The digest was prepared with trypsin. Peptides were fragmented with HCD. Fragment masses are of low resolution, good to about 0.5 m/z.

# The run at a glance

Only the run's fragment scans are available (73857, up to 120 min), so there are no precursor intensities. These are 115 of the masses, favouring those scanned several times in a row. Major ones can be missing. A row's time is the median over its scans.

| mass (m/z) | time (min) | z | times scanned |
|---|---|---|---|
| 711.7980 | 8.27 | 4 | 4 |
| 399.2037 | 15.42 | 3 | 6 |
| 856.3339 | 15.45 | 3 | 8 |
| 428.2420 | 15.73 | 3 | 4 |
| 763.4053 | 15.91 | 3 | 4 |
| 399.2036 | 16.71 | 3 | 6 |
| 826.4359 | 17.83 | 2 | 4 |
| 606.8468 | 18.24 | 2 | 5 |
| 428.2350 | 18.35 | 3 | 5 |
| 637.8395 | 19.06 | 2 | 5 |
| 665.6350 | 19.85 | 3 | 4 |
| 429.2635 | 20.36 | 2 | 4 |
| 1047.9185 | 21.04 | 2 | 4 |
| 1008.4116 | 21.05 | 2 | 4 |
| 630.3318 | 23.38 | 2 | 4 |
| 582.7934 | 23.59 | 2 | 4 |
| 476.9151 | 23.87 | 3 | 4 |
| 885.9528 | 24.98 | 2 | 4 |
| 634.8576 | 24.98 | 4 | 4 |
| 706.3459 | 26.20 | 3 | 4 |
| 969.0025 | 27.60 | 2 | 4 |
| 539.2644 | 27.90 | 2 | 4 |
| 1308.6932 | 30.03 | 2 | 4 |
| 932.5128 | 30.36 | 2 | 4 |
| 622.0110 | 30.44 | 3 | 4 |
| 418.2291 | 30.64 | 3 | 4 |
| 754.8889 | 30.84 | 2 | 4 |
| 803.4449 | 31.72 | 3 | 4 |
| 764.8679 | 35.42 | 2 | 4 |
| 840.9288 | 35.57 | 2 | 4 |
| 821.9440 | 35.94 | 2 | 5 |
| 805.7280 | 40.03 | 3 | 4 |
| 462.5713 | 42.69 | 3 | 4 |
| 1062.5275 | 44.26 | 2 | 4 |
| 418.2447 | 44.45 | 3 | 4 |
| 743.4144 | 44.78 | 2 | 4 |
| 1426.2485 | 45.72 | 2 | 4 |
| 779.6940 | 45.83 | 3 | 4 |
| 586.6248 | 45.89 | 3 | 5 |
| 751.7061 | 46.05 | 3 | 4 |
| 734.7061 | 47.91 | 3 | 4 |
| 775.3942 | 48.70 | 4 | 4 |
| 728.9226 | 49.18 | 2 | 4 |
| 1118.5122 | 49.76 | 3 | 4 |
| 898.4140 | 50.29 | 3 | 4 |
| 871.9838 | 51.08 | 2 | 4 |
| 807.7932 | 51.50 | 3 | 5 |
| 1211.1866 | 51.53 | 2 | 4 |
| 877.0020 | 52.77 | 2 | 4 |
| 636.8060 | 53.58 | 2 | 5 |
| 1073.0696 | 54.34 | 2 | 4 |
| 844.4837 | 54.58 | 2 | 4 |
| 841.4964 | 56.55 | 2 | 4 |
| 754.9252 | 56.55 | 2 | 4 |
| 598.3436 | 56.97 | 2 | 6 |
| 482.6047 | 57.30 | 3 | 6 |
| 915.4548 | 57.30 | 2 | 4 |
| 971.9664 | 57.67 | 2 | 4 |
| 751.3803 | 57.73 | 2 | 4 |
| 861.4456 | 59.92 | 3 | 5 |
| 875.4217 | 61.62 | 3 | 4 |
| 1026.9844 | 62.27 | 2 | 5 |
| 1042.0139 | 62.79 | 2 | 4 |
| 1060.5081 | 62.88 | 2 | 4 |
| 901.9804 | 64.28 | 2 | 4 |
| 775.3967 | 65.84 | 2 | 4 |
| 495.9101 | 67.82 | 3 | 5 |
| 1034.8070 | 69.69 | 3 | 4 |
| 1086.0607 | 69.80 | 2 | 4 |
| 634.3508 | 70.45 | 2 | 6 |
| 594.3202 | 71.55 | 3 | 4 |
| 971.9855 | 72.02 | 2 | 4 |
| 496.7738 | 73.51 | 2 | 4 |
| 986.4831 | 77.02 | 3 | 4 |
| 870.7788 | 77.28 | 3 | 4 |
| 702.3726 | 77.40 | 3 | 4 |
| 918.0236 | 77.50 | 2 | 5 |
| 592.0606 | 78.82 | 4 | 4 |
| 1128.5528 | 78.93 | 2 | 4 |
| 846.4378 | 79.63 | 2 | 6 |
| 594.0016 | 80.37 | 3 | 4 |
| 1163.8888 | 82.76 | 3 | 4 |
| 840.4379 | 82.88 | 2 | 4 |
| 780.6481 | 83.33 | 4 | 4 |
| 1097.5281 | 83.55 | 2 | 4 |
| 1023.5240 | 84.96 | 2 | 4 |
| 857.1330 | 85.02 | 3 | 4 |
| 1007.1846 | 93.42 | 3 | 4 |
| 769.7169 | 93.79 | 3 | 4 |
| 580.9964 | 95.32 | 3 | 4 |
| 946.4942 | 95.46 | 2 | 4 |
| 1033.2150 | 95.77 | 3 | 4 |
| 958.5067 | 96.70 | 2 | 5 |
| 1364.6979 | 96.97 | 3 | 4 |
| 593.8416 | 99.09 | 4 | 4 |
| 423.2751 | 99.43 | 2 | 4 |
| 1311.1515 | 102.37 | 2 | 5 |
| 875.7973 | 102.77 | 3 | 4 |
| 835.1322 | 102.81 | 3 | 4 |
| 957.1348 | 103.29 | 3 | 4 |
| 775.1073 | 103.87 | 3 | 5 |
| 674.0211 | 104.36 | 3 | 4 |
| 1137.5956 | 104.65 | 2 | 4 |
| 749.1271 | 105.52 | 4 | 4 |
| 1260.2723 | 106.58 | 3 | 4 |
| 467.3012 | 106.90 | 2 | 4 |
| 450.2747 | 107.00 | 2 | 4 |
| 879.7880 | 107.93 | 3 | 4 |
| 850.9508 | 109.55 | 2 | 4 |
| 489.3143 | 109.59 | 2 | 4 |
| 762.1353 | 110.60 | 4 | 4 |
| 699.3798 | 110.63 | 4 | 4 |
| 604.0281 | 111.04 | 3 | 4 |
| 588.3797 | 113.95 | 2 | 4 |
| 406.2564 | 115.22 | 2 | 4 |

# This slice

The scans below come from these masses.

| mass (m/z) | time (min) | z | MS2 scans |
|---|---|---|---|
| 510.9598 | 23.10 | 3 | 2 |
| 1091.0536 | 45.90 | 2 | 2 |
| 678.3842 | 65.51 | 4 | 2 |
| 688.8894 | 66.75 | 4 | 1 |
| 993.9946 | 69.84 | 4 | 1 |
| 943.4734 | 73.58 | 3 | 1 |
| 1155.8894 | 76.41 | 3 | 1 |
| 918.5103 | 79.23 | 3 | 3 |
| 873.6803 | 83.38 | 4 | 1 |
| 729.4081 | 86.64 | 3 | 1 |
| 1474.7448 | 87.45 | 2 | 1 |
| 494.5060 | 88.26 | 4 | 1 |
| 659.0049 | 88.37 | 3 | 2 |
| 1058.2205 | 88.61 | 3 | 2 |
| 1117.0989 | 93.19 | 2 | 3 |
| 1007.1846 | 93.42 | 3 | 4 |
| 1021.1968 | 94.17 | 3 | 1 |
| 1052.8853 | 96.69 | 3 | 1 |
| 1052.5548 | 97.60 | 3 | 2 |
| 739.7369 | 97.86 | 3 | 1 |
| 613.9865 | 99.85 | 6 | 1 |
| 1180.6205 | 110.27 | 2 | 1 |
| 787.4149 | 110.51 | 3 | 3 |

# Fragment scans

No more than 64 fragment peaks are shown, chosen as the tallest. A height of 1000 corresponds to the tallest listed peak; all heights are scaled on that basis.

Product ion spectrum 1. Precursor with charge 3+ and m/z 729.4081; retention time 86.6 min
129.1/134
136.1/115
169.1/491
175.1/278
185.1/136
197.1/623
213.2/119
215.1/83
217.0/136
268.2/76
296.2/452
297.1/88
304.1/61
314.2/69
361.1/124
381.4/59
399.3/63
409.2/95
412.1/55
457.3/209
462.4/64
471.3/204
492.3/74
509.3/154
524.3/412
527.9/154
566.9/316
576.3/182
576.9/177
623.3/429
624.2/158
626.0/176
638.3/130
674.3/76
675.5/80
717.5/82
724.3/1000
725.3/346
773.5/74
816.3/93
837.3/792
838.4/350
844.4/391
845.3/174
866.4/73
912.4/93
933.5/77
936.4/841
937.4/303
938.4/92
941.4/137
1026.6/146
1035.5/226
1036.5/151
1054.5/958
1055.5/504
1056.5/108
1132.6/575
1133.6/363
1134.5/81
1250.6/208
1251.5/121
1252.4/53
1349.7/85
Peptide call: TDSIEKGLPIPVVITVYADR
Estimated probability: 99%
Ions assigned: imm Y = 136.1 | y1 = 175.1 | b2 = 217.0 | b3 = 304.1 | y3 = 361.1 | b9 2+ = 471.3 | y4 = 524.3 | b10 2+ = 527.9 | y10 2+ = 566.9 | b11 2+ = 576.3 | y5 = 623.3 | y5 isotope = 624.2 | b12 2+ = 626.0 | b6 = 674.3 | b13 2+ = 675.5 | y6 = 724.3 | y6 isotope = 725.3 | b15-H2O 2+ = 773.5 | a8 = 816.3 | y7 = 837.3 | y7 isotope = 838.4 | b8 = 844.4 | b8 isotope = 845.3 | y8 = 936.4 | y8 isotope = 937.4 | b9 = 941.4 | y9 = 1035.5 | b10 = 1054.5 | b10 isotope = 1055.5 | y10 = 1132.6 | y10 isotope = 1133.6 | b12 = 1250.6 | b12 isotope = 1251.5 | b13 = 1349.7

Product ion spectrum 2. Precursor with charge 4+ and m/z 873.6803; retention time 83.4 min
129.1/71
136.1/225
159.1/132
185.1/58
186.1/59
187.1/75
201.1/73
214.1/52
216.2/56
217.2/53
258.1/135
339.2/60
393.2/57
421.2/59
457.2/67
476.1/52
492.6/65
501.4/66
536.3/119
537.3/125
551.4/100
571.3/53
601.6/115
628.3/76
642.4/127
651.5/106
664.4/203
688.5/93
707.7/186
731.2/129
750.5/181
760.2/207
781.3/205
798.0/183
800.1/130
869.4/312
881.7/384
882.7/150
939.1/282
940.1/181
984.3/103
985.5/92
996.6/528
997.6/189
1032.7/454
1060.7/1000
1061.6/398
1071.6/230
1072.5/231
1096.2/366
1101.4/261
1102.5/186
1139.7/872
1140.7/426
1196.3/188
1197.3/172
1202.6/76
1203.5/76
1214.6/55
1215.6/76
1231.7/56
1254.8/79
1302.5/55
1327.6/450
Peptide call: ESWQDKVEVLSAGADDYVTK(+42.05)PFHIEEVMAR
Estimated probability: 80%
Ions assigned: imm Y = 136.1 | imm W = 159.1 | y4 = 476.1 | b9 2+ = 551.4 | b5-H2O = 628.3 | b11 2+ = 651.5 | y17 3+ = 688.5 | y18 3+ = 707.7 | y19 3+ = 731.2 | y12 2+ = 750.5 | y20 3+ = 760.2 | y21 3+ = 798.0 | y13 2+ or b15-NH3 2+ = 800.1 | p-H2O 4+ = 869.4 | y14 2+ = 881.7 | y15 2+ = 939.1 | y8 or b8-H2O = 984.3 | y16 2+ = 996.6 | y18 2+ = 1060.7 | y19 2+ = 1096.2 | b9 = 1101.4 | b9 isotope = 1102.5 | y20 2+ = 1139.7 | y21 2+ = 1196.3 | b10 = 1214.6 | b22 2+ = 1254.8

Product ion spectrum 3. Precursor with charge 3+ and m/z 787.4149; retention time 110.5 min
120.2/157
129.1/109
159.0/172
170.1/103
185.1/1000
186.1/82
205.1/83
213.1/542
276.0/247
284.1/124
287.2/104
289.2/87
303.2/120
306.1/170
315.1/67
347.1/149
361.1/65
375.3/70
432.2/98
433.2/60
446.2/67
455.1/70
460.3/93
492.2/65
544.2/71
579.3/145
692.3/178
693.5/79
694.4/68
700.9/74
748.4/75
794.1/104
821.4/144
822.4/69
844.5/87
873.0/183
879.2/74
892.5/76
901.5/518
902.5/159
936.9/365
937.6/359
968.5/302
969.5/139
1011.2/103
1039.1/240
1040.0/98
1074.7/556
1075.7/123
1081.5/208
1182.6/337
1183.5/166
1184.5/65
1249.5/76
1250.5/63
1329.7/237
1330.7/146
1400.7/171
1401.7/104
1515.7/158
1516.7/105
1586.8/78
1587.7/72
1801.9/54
Peptide call: VIAGFAGGTADAFTLFELFERK
Estimated probability: 99%
Ions assigned: imm F = 120.2 | y1-H2O = 129.1 | a2 = 185.1 | b2 = 213.1 | b3 = 284.1 | y2 = 303.2 | y5 2+ = 347.1 | y3 = 432.2 | a5 = 460.3 | y4 = 579.3 | y5 = 692.3 | y5 isotope = 693.5 | y11 2+ = 700.9 | y13 2+ = 794.1 | y6 = 821.4 | y6 isotope = 822.4 | y14 2+ = 844.5 | y15 2+ = 873.0 | y16-H2O 2+ = 892.5 | y16 2+ = 901.5 | y17 2+ = 936.9 | y7 = 968.5 | y7 isotope = 969.5 | y19 2+ = 1039.1 | y20 2+ = 1074.7 | y8 = 1081.5 | y9 = 1182.6 | y9 isotope = 1183.5 | y10 = 1329.7 | y10 isotope = 1330.7 | y11 = 1400.7 | y11 isotope = 1401.7 | y12 = 1515.7 | y12 isotope = 1516.7 | y13 = 1586.8 | y13 isotope = 1587.7 | y16 = 1801.9

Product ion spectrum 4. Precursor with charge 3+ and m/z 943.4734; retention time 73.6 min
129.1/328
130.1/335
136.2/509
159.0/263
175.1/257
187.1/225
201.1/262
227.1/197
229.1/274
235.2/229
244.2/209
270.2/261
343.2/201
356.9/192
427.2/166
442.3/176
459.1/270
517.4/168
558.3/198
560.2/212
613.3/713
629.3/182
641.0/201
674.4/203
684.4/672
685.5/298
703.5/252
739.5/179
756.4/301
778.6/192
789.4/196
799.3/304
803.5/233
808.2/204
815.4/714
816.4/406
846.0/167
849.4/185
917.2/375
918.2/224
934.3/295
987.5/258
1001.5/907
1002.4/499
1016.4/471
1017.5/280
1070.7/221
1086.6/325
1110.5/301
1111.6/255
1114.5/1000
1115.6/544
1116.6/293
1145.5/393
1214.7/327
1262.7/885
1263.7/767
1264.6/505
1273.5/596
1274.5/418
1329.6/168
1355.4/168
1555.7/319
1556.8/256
Peptide call: SRWSGSQQVEQPTGSVLWMAPEVIR
Estimated probability: 99%
Ions assigned: imm W = 159.0 | y1 = 175.1 | b2-NH3 = 227.1 | b2 = 244.2 | y2-H2O = 270.2 | y6 2+ = 343.2 | b8 2+ = 459.1 | y5 = 613.3 | y6 = 684.4 | y6 isotope = 685.5 | y14 2+ = 778.6 | b7 = 789.4 | b15-H2O 2+ = 799.3 | b15 2+ = 808.2 | y7 = 815.4 | y7 isotope = 816.4 | b16-NH3 2+ or b16-H2O 2+ = 849.4 | y8 = 1001.5 | y8 isotope = 1002.4 | b9 = 1016.4 | b9 isotope = 1017.5 | y9 = 1114.5 | y9 isotope = 1115.6 | b10 = 1145.5 | b11 = 1273.5 | b11 isotope = 1274.5 | y14 = 1555.7 | y14 isotope = 1556.8

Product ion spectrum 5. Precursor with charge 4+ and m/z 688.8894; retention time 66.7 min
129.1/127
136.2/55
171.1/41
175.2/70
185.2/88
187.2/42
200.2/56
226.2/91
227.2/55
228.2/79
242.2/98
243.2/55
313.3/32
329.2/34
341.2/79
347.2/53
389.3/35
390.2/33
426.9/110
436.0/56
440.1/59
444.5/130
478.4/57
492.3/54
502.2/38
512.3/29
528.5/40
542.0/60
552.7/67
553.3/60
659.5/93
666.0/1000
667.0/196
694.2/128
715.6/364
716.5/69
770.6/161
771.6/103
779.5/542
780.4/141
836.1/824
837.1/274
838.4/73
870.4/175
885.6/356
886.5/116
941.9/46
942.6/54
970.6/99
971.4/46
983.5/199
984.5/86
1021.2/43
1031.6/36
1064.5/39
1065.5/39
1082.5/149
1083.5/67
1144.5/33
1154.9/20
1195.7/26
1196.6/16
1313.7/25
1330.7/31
Peptide call: unassigned

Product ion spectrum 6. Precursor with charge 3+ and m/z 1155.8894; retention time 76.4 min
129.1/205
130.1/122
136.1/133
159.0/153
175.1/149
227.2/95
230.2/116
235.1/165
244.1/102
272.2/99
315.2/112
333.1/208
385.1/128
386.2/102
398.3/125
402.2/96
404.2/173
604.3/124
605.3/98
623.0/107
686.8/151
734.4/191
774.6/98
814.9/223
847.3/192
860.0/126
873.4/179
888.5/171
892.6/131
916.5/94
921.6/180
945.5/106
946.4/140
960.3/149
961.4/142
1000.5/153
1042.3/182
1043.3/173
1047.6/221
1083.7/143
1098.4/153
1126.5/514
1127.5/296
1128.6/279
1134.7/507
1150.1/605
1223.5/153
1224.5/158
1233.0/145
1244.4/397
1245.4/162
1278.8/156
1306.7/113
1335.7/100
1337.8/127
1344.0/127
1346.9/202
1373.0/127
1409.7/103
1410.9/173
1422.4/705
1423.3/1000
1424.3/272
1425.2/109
Peptide call: ESWQDKVEVLSAGADDYVTKPFH(+15.99)IEEVMAR
Estimated probability: 45%
Next best: ESWQDKVEVLSAGADDYVTKPFHIEEVM(+15.99)AR (40%)
The site of the modification is ambiguous.
Ions assigned, taking the likeliest candidate: imm Y = 136.1 | imm W = 159.0 | y1 = 175.1 | b3-H2O = 385.1 | y10 2+ = 623.0 | b12 2+ or y11 2+ = 686.8 | y6 = 734.4 | y7 = 847.3 | b7 = 873.4 | y8 = 1000.5 | b19 2+ or y18 2+ = 1047.6 | y20 2+ = 1126.5 | p-H2O 3+ = 1150.1 | y10 = 1244.4 | y10 isotope = 1245.4 | y24-H2O 2+ = 1337.8 | y24 2+ = 1346.9 | y25 2+ = 1410.9 | b25-H2O 2+ = 1422.4

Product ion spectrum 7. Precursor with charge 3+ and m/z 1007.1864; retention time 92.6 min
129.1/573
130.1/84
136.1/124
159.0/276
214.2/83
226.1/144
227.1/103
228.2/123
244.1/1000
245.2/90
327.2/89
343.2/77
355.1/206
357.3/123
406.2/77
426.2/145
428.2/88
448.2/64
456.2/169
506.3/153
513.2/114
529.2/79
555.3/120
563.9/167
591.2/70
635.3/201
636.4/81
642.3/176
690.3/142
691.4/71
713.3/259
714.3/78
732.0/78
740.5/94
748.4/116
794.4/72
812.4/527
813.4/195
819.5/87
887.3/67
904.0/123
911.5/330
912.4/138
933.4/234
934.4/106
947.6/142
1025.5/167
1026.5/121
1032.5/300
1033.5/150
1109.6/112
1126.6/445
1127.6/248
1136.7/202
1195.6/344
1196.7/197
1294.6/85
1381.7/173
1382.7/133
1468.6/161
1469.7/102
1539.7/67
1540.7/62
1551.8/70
Peptide call: KEVGDLAVVNTPAGEASWYVNAIEYVKP
Estimated probability: 99%
Ions assigned: imm Y = 136.1 | imm W = 159.0 | y2-H2O = 226.1 | y2 = 244.1 | y3 = 343.2 | b7 2+ or b3 = 357.3 | b9 2+ = 456.2 | y4 = 506.3 | b10 2+ = 513.2 | b5 = 529.2 | b11 2+ = 563.9 | y5 = 635.3 | y5 isotope = 636.4 | b6 = 642.3 | b7 = 713.3 | b7 isotope = 714.3 | b15-H2O 2+ = 732.0 | y6 = 748.4 | b8-H2O = 794.4 | b8 = 812.4 | b8 isotope = 813.4 | y7 = 819.5 | b18-H2O 2+ = 904.0 | b9 = 911.5 | b9 isotope = 912.4 | y8 = 933.4 | y8 isotope = 934.4 | y17 2+ = 947.6 | b10 = 1025.5 | b10 isotope = 1026.5 | y9 = 1032.5 | y9 isotope = 1033.5 | b11 = 1126.6 | b11 isotope = 1127.6 | b22 2+ = 1136.7 | y10 = 1195.6 | y10 isotope = 1196.7 | b13 = 1294.6 | y11 = 1381.7 | y11 isotope = 1382.7 | y12 = 1468.6 | y12 isotope = 1469.7 | y13 = 1539.7 | y13 isotope = 1540.7 | b16 = 1551.8

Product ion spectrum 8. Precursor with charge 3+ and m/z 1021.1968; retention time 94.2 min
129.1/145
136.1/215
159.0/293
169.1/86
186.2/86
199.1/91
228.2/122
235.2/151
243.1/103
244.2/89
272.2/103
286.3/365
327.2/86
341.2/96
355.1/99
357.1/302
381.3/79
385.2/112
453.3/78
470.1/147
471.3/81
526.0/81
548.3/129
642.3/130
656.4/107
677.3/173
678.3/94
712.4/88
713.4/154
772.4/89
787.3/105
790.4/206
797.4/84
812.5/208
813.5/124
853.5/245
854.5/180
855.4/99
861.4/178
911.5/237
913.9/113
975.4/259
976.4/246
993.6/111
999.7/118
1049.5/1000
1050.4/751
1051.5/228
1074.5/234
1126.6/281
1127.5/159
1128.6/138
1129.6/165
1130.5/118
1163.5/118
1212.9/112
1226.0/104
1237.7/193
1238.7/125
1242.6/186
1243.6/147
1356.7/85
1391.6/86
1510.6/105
Relative to scan 7, this peptide measures about 42.03 Da heavier. Recurring here: that scan's b6, b7, b8, b9 and b11. Shifted by that mass: scan 7's y2 to 286.3, y3 to 385.2, y4 to 548.3, y5 to 677.3, y6 to 790.4.
Peptide call: KEVGDLAVVNTPAGEASWYVNAIEYVK(+42.05)P
Estimated probability: 85%
Ions assigned: imm Y = 136.1 | imm W = 159.0 | y2 = 286.3 | b3 = 357.1 | y3 = 385.2 | y4 = 548.3 | b6 = 642.3 | y5 = 677.3 | y5 isotope = 678.3 | y11 2+ = 712.4 | b7 = 713.4 | y6-H2O = 772.4 | y6 = 790.4 | b8 = 812.5 | b8 isotope = 813.5 | y7 = 861.4 | b9 = 911.5 | y8 = 975.4 | y9 = 1074.5 | b11 = 1126.6 | b11 isotope = 1127.5 | y10 = 1237.7 | y10 isotope = 1238.7 | y12 = 1510.6

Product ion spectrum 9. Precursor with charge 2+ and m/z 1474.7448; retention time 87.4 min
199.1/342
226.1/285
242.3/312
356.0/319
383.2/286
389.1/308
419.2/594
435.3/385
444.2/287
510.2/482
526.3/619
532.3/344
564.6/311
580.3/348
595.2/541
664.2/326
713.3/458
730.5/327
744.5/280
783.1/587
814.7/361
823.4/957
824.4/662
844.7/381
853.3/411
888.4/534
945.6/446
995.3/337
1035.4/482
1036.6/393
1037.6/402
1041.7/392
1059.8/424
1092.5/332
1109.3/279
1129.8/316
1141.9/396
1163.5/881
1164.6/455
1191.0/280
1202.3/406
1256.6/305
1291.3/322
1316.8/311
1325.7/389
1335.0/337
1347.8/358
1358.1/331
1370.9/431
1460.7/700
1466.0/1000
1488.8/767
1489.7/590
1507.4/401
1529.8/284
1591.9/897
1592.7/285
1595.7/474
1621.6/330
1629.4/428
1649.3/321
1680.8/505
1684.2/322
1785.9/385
Peptide call: KFFGDDLPDQPAQ(+0.98)PFEGLGSGVIINASK
Estimated probability: 70%
Next best: KFFGDDLPDQPAQPFEGLGSGVIINASK as its M+1 isotope (10%)
The extra dalton could be deamidation or an isotope peak.
Ions assigned, taking the likeliest candidate: y4 = 419.2 | y5 = 532.3 | b5 = 595.2 | y7 = 744.5 | b7 = 823.4 | y9 = 888.4 | y10 = 945.6 | b9 = 1035.4 | b9 isotope = 1036.6 | b10 = 1163.5 | b10 isotope = 1164.6 | b13 = 1460.7 | p-H2O 2+ = 1466.0 | y15 = 1488.8 | y15 isotope = 1489.7 | a14 = 1529.8 | y18 = 1785.9

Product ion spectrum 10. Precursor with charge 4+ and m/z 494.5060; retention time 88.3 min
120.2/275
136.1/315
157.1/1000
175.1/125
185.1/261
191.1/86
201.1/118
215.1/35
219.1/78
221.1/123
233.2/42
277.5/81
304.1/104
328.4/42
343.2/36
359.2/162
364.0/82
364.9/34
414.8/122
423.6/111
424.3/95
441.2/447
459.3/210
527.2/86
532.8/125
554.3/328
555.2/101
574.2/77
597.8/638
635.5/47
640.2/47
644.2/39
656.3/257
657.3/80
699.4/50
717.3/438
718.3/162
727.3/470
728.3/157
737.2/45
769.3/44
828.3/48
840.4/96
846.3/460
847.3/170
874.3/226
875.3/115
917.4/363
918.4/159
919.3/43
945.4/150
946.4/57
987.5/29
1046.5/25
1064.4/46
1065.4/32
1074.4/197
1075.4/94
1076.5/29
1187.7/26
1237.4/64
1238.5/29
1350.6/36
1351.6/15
Peptide call: ALADRLAEAFAEYLHER
Estimated probability: 95%
Ions assigned: imm Y = 136.1 | a2 or y1-H2O = 157.1 | y1 = 175.1 | b2 = 185.1 | y3 2+ = 221.1 | y4 2+ = 277.5 | y2 = 304.1 | a4 = 343.2 | y5 2+ = 359.2 | y6 2+ = 423.6 | y3 = 441.2 | y7 2+ = 459.3 | b5 = 527.2 | y8 2+ = 532.8 | y4 = 554.3 | y4 isotope = 555.2 | y15 3+ = 597.8 | b6 = 640.2 | y5-H2O = 699.4 | y5 = 717.3 | y5 isotope = 718.3 | y6-H2O = 828.3 | b8 = 840.4 | y6 = 846.3 | y6 isotope = 847.3 | y7 = 917.4 | y7 isotope = 918.4 | y8-H2O = 1046.5 | y8 = 1064.4 | y8 isotope = 1065.4

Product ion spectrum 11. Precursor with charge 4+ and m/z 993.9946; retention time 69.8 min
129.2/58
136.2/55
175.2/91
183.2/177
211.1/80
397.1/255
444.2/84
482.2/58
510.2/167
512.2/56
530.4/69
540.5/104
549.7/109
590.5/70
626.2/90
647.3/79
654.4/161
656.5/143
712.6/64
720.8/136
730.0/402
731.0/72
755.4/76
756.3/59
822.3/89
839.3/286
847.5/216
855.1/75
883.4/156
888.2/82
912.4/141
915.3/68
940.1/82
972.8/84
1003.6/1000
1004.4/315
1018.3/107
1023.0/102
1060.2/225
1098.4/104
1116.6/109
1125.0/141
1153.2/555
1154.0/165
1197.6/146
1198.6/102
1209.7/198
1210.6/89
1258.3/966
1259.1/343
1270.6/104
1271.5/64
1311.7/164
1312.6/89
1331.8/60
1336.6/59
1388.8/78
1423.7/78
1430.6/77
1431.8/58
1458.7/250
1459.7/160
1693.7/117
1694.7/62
Peptide call: VSRTPITQGTGVNFPIGEIPSQPYYHDMNSGVNLQR
Estimated probability: 99%
Ions assigned: imm Y = 136.2 | y1 = 175.2 | b4 = 444.2 | y9 2+ = 510.2 | y4 = 530.4 | b11 2+ = 549.7 | b6 = 654.4 | b13 2+ = 656.5 | b14 2+ = 730.0 | y22 3+ = 839.3 | y14 2+ = 847.5 | b8 = 883.4 | y23 3+ = 888.2 | a9 = 912.4 | y17 2+ = 1003.6 | y9 = 1018.3 | y18 2+ = 1060.2 | b11 = 1098.4 | y19 2+ = 1125.0 | y20 2+ = 1153.2 | b12 = 1197.6 | b12 isotope = 1198.6 | y21 2+ = 1209.7 | y22 2+ = 1258.3 | y11 = 1270.6 | y11 isotope = 1271.5 | b13 = 1311.7 | b13 isotope = 1312.6 | y23 2+ = 1331.8 | y24 2+ = 1388.8 | a14 = 1430.6 | b14 = 1458.7 | b14 isotope = 1459.7 | y14 = 1693.7 | y14 isotope = 1694.7

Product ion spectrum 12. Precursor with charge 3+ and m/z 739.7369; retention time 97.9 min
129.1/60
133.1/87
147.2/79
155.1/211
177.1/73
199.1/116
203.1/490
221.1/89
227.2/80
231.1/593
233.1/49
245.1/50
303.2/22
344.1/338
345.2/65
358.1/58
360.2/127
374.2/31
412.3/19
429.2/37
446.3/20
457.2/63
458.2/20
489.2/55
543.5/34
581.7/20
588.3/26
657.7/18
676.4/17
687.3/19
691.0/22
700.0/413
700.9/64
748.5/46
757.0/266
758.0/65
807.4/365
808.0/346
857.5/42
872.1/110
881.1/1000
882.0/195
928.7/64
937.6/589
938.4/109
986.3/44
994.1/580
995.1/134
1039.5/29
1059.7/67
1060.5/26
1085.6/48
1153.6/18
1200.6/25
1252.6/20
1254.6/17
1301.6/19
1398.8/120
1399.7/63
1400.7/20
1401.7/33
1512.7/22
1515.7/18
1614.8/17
Peptide call: VMLLFTNPTDVERLVEGGVK
Estimated probability: 50%
Next best: VMLLFTNPTDVERIVEGGVK (50%)
The I/L forms fit the peaks equally well.
Ions assigned, taking the likeliest candidate: y1-H2O = 129.1 | y1 = 147.2 | a2 = 203.1 | b2 = 231.1 | y5 2+ = 245.1 | y3 = 303.2 | b3 = 344.1 | y4 = 360.2 | b4 = 457.2 | b4 isotope = 458.2 | y5 = 489.2 | y10 2+ = 543.5 | y6 = 588.3 | y13-H2O 2+ = 691.0 | y13 2+ = 700.0 | y14 2+ = 757.0 | y15 2+ = 807.4 | y8 = 857.5 | y16-H2O 2+ = 872.1 | y16 2+ = 881.1 | y17 2+ = 937.6 | y18 2+ = 994.1 | y19 2+ = 1059.7 | y10 = 1085.6 | y11 = 1200.6 | y12 = 1301.6 | y13 = 1398.8 | y13 isotope = 1399.7 | y14 = 1512.7

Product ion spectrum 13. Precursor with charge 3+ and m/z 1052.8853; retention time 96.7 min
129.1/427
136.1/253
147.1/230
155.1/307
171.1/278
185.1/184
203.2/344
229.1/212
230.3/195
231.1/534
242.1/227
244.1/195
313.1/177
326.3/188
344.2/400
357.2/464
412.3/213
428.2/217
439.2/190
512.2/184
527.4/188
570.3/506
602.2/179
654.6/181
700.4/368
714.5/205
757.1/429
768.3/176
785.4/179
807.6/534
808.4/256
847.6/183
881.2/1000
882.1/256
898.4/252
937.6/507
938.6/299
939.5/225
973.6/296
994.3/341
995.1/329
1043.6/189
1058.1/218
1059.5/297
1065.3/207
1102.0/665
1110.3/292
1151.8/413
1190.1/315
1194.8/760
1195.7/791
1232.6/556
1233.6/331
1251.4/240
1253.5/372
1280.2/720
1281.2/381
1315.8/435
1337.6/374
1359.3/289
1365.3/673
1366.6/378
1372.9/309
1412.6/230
Peptide call: VALQDAGLSVSDIDDVILVGGQTRMPMVQK as its M+1 isotope
Estimated probability: 40%
Next best: VALQDAGLSVSDIDDVILVGGQ(+0.98)TRMPMVQK (25%)
The extra dalton could be deamidation or an isotope peak.
Ions assigned, taking the likeliest candidate: y1-H2O = 129.1 | y1 = 147.1 | b2 = 171.1 | b4 = 412.3 | b5 = 527.4 | y5 = 602.2 | b8 = 768.3 | b17-H2O 2+ or y24-H2O 3+ = 847.6 | y8-NH3 = 973.6 | y19 2+ = 1058.1 | y20 2+ = 1102.0 | y22 2+ = 1194.8 | y11 = 1232.6 | y11 isotope = 1233.6 | y23 2+ = 1251.4 | y26 2+ = 1372.9

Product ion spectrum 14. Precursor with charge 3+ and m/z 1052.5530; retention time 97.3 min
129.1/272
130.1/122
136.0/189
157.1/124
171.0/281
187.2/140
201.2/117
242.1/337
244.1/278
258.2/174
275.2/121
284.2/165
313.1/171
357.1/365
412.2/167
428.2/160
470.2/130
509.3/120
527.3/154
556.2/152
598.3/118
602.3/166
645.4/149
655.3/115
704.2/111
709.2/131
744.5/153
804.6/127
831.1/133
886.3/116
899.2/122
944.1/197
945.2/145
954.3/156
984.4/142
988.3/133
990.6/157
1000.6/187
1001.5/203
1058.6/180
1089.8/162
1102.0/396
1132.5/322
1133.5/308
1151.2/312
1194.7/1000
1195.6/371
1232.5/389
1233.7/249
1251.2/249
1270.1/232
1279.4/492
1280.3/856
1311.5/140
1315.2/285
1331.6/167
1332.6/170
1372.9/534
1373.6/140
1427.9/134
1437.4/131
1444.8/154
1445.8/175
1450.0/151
Peptide call: VALQDAGLSVSDIDDVILVGGQTRMPMVQK
Estimated probability: 99%
Ions assigned: y1-H2O = 129.1 | b2 = 171.0 | y2-NH3 = 258.2 | y2 = 275.2 | b3 = 284.2 | y3-NH3 = 357.1 | b4 = 412.2 | b5-H2O = 509.3 | b5 = 527.3 | b6 = 598.3 | y5 = 602.3 | b7 = 655.3 | y16 2+ = 886.3 | y17 2+ = 944.1 | y8 = 990.6 | y18 2+ = 1000.6 | y20 2+ = 1102.0 | y21 2+ = 1151.2 | y22 2+ = 1194.7 | y11 = 1232.5 | y11 isotope = 1233.7 | y23 2+ = 1251.2 | y24 2+ = 1279.4 | y25 2+ = 1315.2 | y12 = 1331.6 | y12 isotope = 1332.6 | y26 2+ = 1372.9 | y13 = 1444.8

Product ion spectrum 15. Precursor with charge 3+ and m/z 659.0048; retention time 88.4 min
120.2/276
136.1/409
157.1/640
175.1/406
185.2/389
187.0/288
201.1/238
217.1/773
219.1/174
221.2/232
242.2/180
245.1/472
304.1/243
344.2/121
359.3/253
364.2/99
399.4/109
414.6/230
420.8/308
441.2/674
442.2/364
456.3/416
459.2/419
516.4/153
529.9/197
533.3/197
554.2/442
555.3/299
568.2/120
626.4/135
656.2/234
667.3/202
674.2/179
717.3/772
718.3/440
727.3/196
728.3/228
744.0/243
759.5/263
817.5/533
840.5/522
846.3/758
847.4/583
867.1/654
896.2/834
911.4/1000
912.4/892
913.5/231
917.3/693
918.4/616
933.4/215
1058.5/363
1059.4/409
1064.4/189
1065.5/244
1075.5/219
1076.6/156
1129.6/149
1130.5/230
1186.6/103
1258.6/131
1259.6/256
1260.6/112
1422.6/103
Same neutral mass as scan 10, at another charge and at about the same time. The peaks in common include that scan's y4, y5, y5 2+, y6, y7, y7 2+, y8 and y8 2+.
Peptide call: ALADRLAEAFAEYLHER
Estimated probability: 95%
Ions assigned: imm Y = 136.1 | a2 or y1-H2O = 157.1 | y1 = 175.1 | b2 = 185.2 | y3 2+ = 221.2 | y2 = 304.1 | y5 2+ = 359.3 | b8 2+ = 420.8 | y3 = 441.2 | b9 2+ = 456.3 | y7 2+ = 459.2 | b10 2+ = 529.9 | y8 2+ = 533.3 | y4 = 554.2 | y9 2+ = 568.2 | y5 = 717.3 | y5 isotope = 718.3 | b8 = 840.5 | y6 = 846.3 | y15 2+ = 896.2 | b9 = 911.4 | y7 = 917.3 | b10 = 1058.5 | y8 = 1064.4 | b11 = 1129.6 | b12 = 1258.6

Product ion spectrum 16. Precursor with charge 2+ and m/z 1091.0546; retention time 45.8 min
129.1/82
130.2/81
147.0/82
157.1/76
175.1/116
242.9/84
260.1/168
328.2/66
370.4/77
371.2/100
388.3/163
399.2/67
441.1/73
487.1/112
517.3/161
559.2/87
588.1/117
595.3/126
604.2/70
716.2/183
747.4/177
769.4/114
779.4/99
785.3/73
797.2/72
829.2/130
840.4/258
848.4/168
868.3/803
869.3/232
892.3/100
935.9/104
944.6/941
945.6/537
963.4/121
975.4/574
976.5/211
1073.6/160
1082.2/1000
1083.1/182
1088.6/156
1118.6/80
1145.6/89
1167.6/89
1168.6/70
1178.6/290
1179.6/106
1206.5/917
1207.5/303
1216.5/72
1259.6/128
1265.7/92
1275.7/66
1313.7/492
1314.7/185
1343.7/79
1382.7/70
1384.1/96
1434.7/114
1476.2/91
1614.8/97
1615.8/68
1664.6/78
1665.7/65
Peptide call: ENSRGPQVPAGLPMTEEQLK
Estimated probability: 99%
Ions assigned: y1-H2O = 129.1 | y1 = 147.0 | y2 = 260.1 | y3-NH3 = 371.2 | y3 = 388.3 | b4 = 487.1 | y4 = 517.3 | y6 = 747.4 | b7 = 769.4 | a8 = 840.4 | y16 2+ = 848.4 | b8 = 868.3 | b8 isotope = 869.3 | y8 = 975.4 | y8 isotope = 976.5 | p-H2O 2+ = 1082.2 | y9 = 1088.6 | y10 = 1145.6 | a12 = 1178.6 | b12 = 1206.5 | b12 isotope = 1207.5 | y11 = 1216.5 | a13 = 1275.7 | y12 = 1313.7 | y12 isotope = 1314.7 | b14 = 1434.7 | b16 = 1664.6 | b16 isotope = 1665.7

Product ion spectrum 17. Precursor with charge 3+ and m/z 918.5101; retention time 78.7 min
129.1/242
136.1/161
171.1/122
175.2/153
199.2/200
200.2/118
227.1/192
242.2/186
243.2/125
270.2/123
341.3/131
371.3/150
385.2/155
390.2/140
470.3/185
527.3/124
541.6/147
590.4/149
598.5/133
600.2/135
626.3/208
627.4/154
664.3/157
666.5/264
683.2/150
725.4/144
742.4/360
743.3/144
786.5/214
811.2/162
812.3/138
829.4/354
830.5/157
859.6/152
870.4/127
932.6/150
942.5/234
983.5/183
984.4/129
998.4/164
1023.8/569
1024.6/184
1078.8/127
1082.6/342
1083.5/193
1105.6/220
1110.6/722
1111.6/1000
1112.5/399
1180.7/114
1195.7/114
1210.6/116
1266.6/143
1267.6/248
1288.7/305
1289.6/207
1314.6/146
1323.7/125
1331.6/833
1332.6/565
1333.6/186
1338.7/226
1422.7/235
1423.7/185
Peptide call: NKPATLSTGLVIQVPEYLSPGEK(+43.01)IR
Estimated probability: 90%
Ions assigned: imm Y = 136.1 | y1 = 175.2 | y2-H2O = 270.2 | b12 2+ = 598.5 | y11 2+ = 666.5 | y6 = 742.4 | y6 isotope = 743.3 | y7 = 829.4 | y7 isotope = 830.5 | b9 = 870.4 | y8 = 942.5 | b10 = 983.5 | b10 isotope = 984.4 | b11 = 1082.6 | y9 = 1105.6 | b12 = 1195.7 | y11-NH3 = 1314.6 | b13 = 1323.7 | y11 = 1331.6 | y11 isotope = 1332.6 | b14 = 1422.7 | b14 isotope = 1423.7

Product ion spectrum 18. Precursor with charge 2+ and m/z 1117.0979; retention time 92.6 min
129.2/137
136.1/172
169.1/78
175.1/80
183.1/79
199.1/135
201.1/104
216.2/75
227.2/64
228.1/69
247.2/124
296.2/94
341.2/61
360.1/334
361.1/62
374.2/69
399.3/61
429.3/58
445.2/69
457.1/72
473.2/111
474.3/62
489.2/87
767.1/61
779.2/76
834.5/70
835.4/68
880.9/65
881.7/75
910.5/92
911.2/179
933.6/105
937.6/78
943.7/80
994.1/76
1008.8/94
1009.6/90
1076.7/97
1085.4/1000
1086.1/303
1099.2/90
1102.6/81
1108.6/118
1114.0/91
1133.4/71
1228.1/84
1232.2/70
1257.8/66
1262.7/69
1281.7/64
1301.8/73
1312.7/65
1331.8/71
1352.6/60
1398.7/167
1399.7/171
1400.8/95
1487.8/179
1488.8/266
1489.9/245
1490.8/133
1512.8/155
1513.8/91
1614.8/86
Peptide call: VM(+15.99)LLFTNPTDVERLVEGGVK
Estimated probability: 50%
Next best: VM(+15.99)LLFTNPTDVERIVEGGVK (50%)
The I/L forms fit the peaks equally well.
Ions assigned, taking the likeliest candidate: y2-H2O = 228.1 | b2 = 247.2 | y4 or b3 = 360.1 | a4 = 445.2 | b4 = 473.2 | y5 = 489.2 | y16 2+ = 880.9 | y18 2+ = 994.1 | y10 = 1085.4 | y13 = 1398.7 | y13 isotope = 1399.7 | y14 = 1512.8 | y14 isotope = 1513.8

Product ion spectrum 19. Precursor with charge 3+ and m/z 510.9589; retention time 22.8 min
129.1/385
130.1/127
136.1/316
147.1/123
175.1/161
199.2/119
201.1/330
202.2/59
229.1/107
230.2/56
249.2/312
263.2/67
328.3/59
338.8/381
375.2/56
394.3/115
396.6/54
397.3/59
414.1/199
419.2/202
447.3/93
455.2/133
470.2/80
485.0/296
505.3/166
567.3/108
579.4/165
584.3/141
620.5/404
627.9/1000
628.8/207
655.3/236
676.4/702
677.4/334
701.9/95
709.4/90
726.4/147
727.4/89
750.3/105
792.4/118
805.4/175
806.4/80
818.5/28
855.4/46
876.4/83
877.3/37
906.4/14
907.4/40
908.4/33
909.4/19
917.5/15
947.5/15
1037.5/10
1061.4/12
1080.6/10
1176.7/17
Peptide call: KLLDNAAEPYRIK
Estimated probability: 99%
Ions assigned: y1-H2O = 129.1 | imm Y = 136.1 | y1 = 147.1 | b6 2+ = 328.3 | y5 2+ = 338.8 | y6-H2O 2+ = 394.3 | b4 = 470.2 | p-H2O 3+ = 505.3 | b5-NH3 = 567.3 | y4 = 579.4 | b5 = 584.3 | b6 = 655.3 | y5 = 676.4 | y5 isotope = 677.4 | y12 2+ = 701.9 | b7-NH3 = 709.4 | b7 = 726.4 | b7 isotope = 727.4 | y6 = 805.4 | y6 isotope = 806.4 | b8 = 855.4 | y7 = 876.4 | y7 isotope = 877.3 | y8 = 947.5 | y10 = 1176.7

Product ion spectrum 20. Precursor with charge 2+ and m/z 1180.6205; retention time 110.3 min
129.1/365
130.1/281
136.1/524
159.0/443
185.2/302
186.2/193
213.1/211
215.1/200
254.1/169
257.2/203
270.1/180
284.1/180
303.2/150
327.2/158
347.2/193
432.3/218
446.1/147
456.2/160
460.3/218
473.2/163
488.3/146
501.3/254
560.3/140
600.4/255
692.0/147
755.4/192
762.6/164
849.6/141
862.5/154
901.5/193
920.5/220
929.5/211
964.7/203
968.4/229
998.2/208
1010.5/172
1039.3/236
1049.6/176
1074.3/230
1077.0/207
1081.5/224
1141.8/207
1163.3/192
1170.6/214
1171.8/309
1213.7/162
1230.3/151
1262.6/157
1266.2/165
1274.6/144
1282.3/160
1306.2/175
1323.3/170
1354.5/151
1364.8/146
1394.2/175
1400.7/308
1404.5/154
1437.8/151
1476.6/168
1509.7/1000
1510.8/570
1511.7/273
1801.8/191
The same neutral mass as scan 3, at another charge and at about the same time. Shared peaks include that scan's b3, y2, y3, y7, y8, y11, y16 and y16 2+.
Peptide call: VIAGFAGGTADAFTLFELFERK
Estimated probability: 99%
Ions assigned: y1-H2O = 129.1 | a2 = 185.2 | b2 = 213.1 | b3 = 284.1 | y2 = 303.2 | y3 = 432.3 | a5 = 460.3 | b5 = 488.3 | y16 2+ = 901.5 | y7 = 968.4 | y18 2+ = 1010.5 | y8 = 1081.5 | p-H2O 2+ = 1171.8 | y11 = 1400.7 | y16 = 1801.8

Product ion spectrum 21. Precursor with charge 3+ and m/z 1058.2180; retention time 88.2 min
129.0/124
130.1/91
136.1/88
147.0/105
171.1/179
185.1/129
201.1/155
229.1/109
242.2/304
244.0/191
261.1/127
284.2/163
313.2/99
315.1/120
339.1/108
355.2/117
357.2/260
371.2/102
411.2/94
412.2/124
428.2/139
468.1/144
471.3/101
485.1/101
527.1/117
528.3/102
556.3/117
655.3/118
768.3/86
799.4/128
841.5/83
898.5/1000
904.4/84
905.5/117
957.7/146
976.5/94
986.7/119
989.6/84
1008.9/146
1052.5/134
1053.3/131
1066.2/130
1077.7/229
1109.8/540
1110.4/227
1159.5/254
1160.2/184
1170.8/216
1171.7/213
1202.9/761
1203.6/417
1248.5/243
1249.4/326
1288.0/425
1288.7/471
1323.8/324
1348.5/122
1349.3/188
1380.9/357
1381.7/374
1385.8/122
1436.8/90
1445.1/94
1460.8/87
Peptide call: VALQDAGLSVSDIDDVILVGGQTRMPM(+15.99)VQK as its M+1 isotope
Estimated probability: 75%
Next best: VALQDAGLSVSDIDDVILVGGQ(+0.98)TRMPM(+15.99)VQK (10%)
The extra dalton could be deamidation or an isotope peak.
Ions assigned, taking the likeliest candidate: y1-H2O = 129.0 | y1 = 147.0 | b2 = 171.1 | y4 2+ = 261.1 | b3 = 284.2 | y3-NH3 = 357.2 | b4 = 412.2 | b5 = 527.1 | b7 = 655.3 | b8 = 768.3 | y7 = 905.5 | y8-NH3 = 989.6 | y18 2+ = 1008.9 | y19 2+ = 1066.2 | y20 2+ = 1109.8 | y21 2+ = 1159.5 | y22 2+ = 1202.9 | y11 = 1248.5 | y24 2+ = 1288.0 | y26 2+ = 1380.9 | y27 2+ = 1445.1 | y13 = 1460.8

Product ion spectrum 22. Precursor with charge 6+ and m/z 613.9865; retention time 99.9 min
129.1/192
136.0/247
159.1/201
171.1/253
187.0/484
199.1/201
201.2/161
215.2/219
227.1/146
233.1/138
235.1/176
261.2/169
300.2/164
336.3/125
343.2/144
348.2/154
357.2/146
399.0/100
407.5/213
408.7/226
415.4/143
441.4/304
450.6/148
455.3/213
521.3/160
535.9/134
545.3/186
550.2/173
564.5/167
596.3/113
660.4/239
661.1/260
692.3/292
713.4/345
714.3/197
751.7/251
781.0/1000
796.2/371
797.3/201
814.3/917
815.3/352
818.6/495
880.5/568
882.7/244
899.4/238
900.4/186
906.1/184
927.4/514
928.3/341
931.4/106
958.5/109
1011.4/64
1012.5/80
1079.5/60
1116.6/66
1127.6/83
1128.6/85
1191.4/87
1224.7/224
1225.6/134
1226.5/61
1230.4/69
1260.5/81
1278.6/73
Peptide call: VSRPSADTIIGELSGMAK(+42.01)DFLSHPGGIAHFEQLR
Estimated probability: 80%
Ions assigned: a2 = 159.1 | b2 = 187.0 | b3 = 343.2 | b7 2+ = 357.2 | y6 2+ = 415.4 | y7 2+ = 450.6 | y9 2+ = 535.9 | y4 = 545.3 | y10 2+ = 564.5 | y5 = 692.3 | b7 = 713.4 | b7 isotope = 714.3 | y20 3+ = 751.7 | y21 3+ = 781.0 | b8 = 814.3 | b8 isotope = 815.3 | y22 3+ = 818.6 | y24 3+ = 880.5 | a9 = 899.4 | y7 = 900.4 | b9 or b27 3+ = 927.4 | a10 = 1012.5 | b11-H2O = 1079.5 | b21 2+ = 1116.6 | y10 = 1127.6 | y11 = 1224.7 | y11 isotope = 1225.6

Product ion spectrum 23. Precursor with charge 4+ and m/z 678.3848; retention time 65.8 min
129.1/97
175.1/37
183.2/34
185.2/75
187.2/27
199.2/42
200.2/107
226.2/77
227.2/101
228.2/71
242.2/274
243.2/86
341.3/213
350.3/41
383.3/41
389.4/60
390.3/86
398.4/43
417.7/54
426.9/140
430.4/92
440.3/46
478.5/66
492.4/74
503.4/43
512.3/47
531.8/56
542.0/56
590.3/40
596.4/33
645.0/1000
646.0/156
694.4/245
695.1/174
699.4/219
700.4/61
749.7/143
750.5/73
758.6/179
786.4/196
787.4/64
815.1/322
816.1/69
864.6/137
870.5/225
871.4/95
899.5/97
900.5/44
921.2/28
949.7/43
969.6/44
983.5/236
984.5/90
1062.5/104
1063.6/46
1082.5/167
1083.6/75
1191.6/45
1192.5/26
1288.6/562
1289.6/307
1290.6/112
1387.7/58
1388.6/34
Relative to scan 17, the neutral mass is about 43.00 Da lighter. Recurring here: that scan's b9, b10, b11 and y1. Moved by the same mass: that scan's y6 to 699.4, y7 to 786.4, y8 to 899.5, y9 to 1062.5, y11 to 1288.6.
Peptide call: NKPATLSTGLVIQVPEYLSPGEKIR
Estimated probability: 99%
Ions assigned: y1 = 175.1 | y6 2+ = 350.3 | b10 2+ = 492.4 | b5 = 512.3 | y9 2+ = 531.8 | b11 2+ = 542.0 | y10 2+ = 596.4 | y11 2+ = 645.0 | y12 2+ or b7-H2O = 694.4 | y6 = 699.4 | y6 isotope = 700.4 | y13 2+ = 758.6 | y7 = 786.4 | y7 isotope = 787.4 | y14 2+ = 815.1 | y15 2+ = 864.6 | b9 = 870.5 | b9 isotope = 871.4 | y8 = 899.5 | y8 isotope = 900.5 | y16 2+ = 921.2 | y17 2+ = 949.7 | b10 = 983.5 | b10 isotope = 984.5 | y9 = 1062.5 | y9 isotope = 1063.6 | b11 = 1082.5 | y10 = 1191.6 | y10 isotope = 1192.5 | y11 = 1288.6 | y11 isotope = 1289.6 | y12 = 1387.7 | y12 isotope = 1388.6

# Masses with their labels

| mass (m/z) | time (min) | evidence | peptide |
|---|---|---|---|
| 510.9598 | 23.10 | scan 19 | KLLDNAAEPYRIK |
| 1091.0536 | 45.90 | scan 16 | ENSRGPQVPAGLPMTEEQLK |
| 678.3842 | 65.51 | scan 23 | NKPATLSTGLVIQVPEYLSPGEKIR |
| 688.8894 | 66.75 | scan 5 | unknown |
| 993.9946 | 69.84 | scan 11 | VSRTPITQGTGVNFPIGEIPSQPYYHDMNSGVNLQR |
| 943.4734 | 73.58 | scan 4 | SRWSGSQQVEQPTGSVLWMAPEVIR |
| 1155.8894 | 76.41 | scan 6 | ESWQDKVEVLSAGADDYVTKPFH(+15.99)IEEVMAR (site uncertain) |
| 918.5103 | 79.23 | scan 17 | NKPATLSTGLVIQVPEYLSPGEK(+43.01)IR |
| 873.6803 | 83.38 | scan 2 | ESWQDKVEVLSAGADDYVTK(+42.05)PFHIEEVMAR (uncertain) |
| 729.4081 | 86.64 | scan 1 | TDSIEKGLPIPVVITVYADR |
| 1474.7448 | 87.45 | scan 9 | KFFGDDLPDQPAQ(+0.98)PFEGLGSGVIINASK (uncertain) |
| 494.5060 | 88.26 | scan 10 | ALADRLAEAFAEYLHER |
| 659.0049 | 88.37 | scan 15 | ALADRLAEAFAEYLHER |
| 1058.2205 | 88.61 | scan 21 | VALQDAGLSVSDIDDVILVGGQTRMPM(+15.99)VQK as its M+1 isotope (uncertain) |
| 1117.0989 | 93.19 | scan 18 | VM(+15.99)LLFTNPTDVERLVEGGVK (I or L uncertain) |
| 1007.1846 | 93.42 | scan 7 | KEVGDLAVVNTPAGEASWYVNAIEYVKP |
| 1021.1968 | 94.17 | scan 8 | KEVGDLAVVNTPAGEASWYVNAIEYVK(+42.05)P |
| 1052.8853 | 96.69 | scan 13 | VALQDAGLSVSDIDDVILVGGQTRMPMVQK as its M+1 isotope (only a guess) |
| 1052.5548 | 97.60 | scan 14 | VALQDAGLSVSDIDDVILVGGQTRMPMVQK |
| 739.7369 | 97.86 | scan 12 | VMLLFTNPTDVERLVEGGVK (I or L uncertain) |
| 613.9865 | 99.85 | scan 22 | VSRPSADTIIGELSGMAK(+42.01)DFLSHPGGIAHFEQLR (uncertain) |
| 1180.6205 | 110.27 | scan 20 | VIAGFAGGTADAFTLFELFERK |
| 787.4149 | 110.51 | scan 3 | VIAGFAGGTADAFTLFELFERK |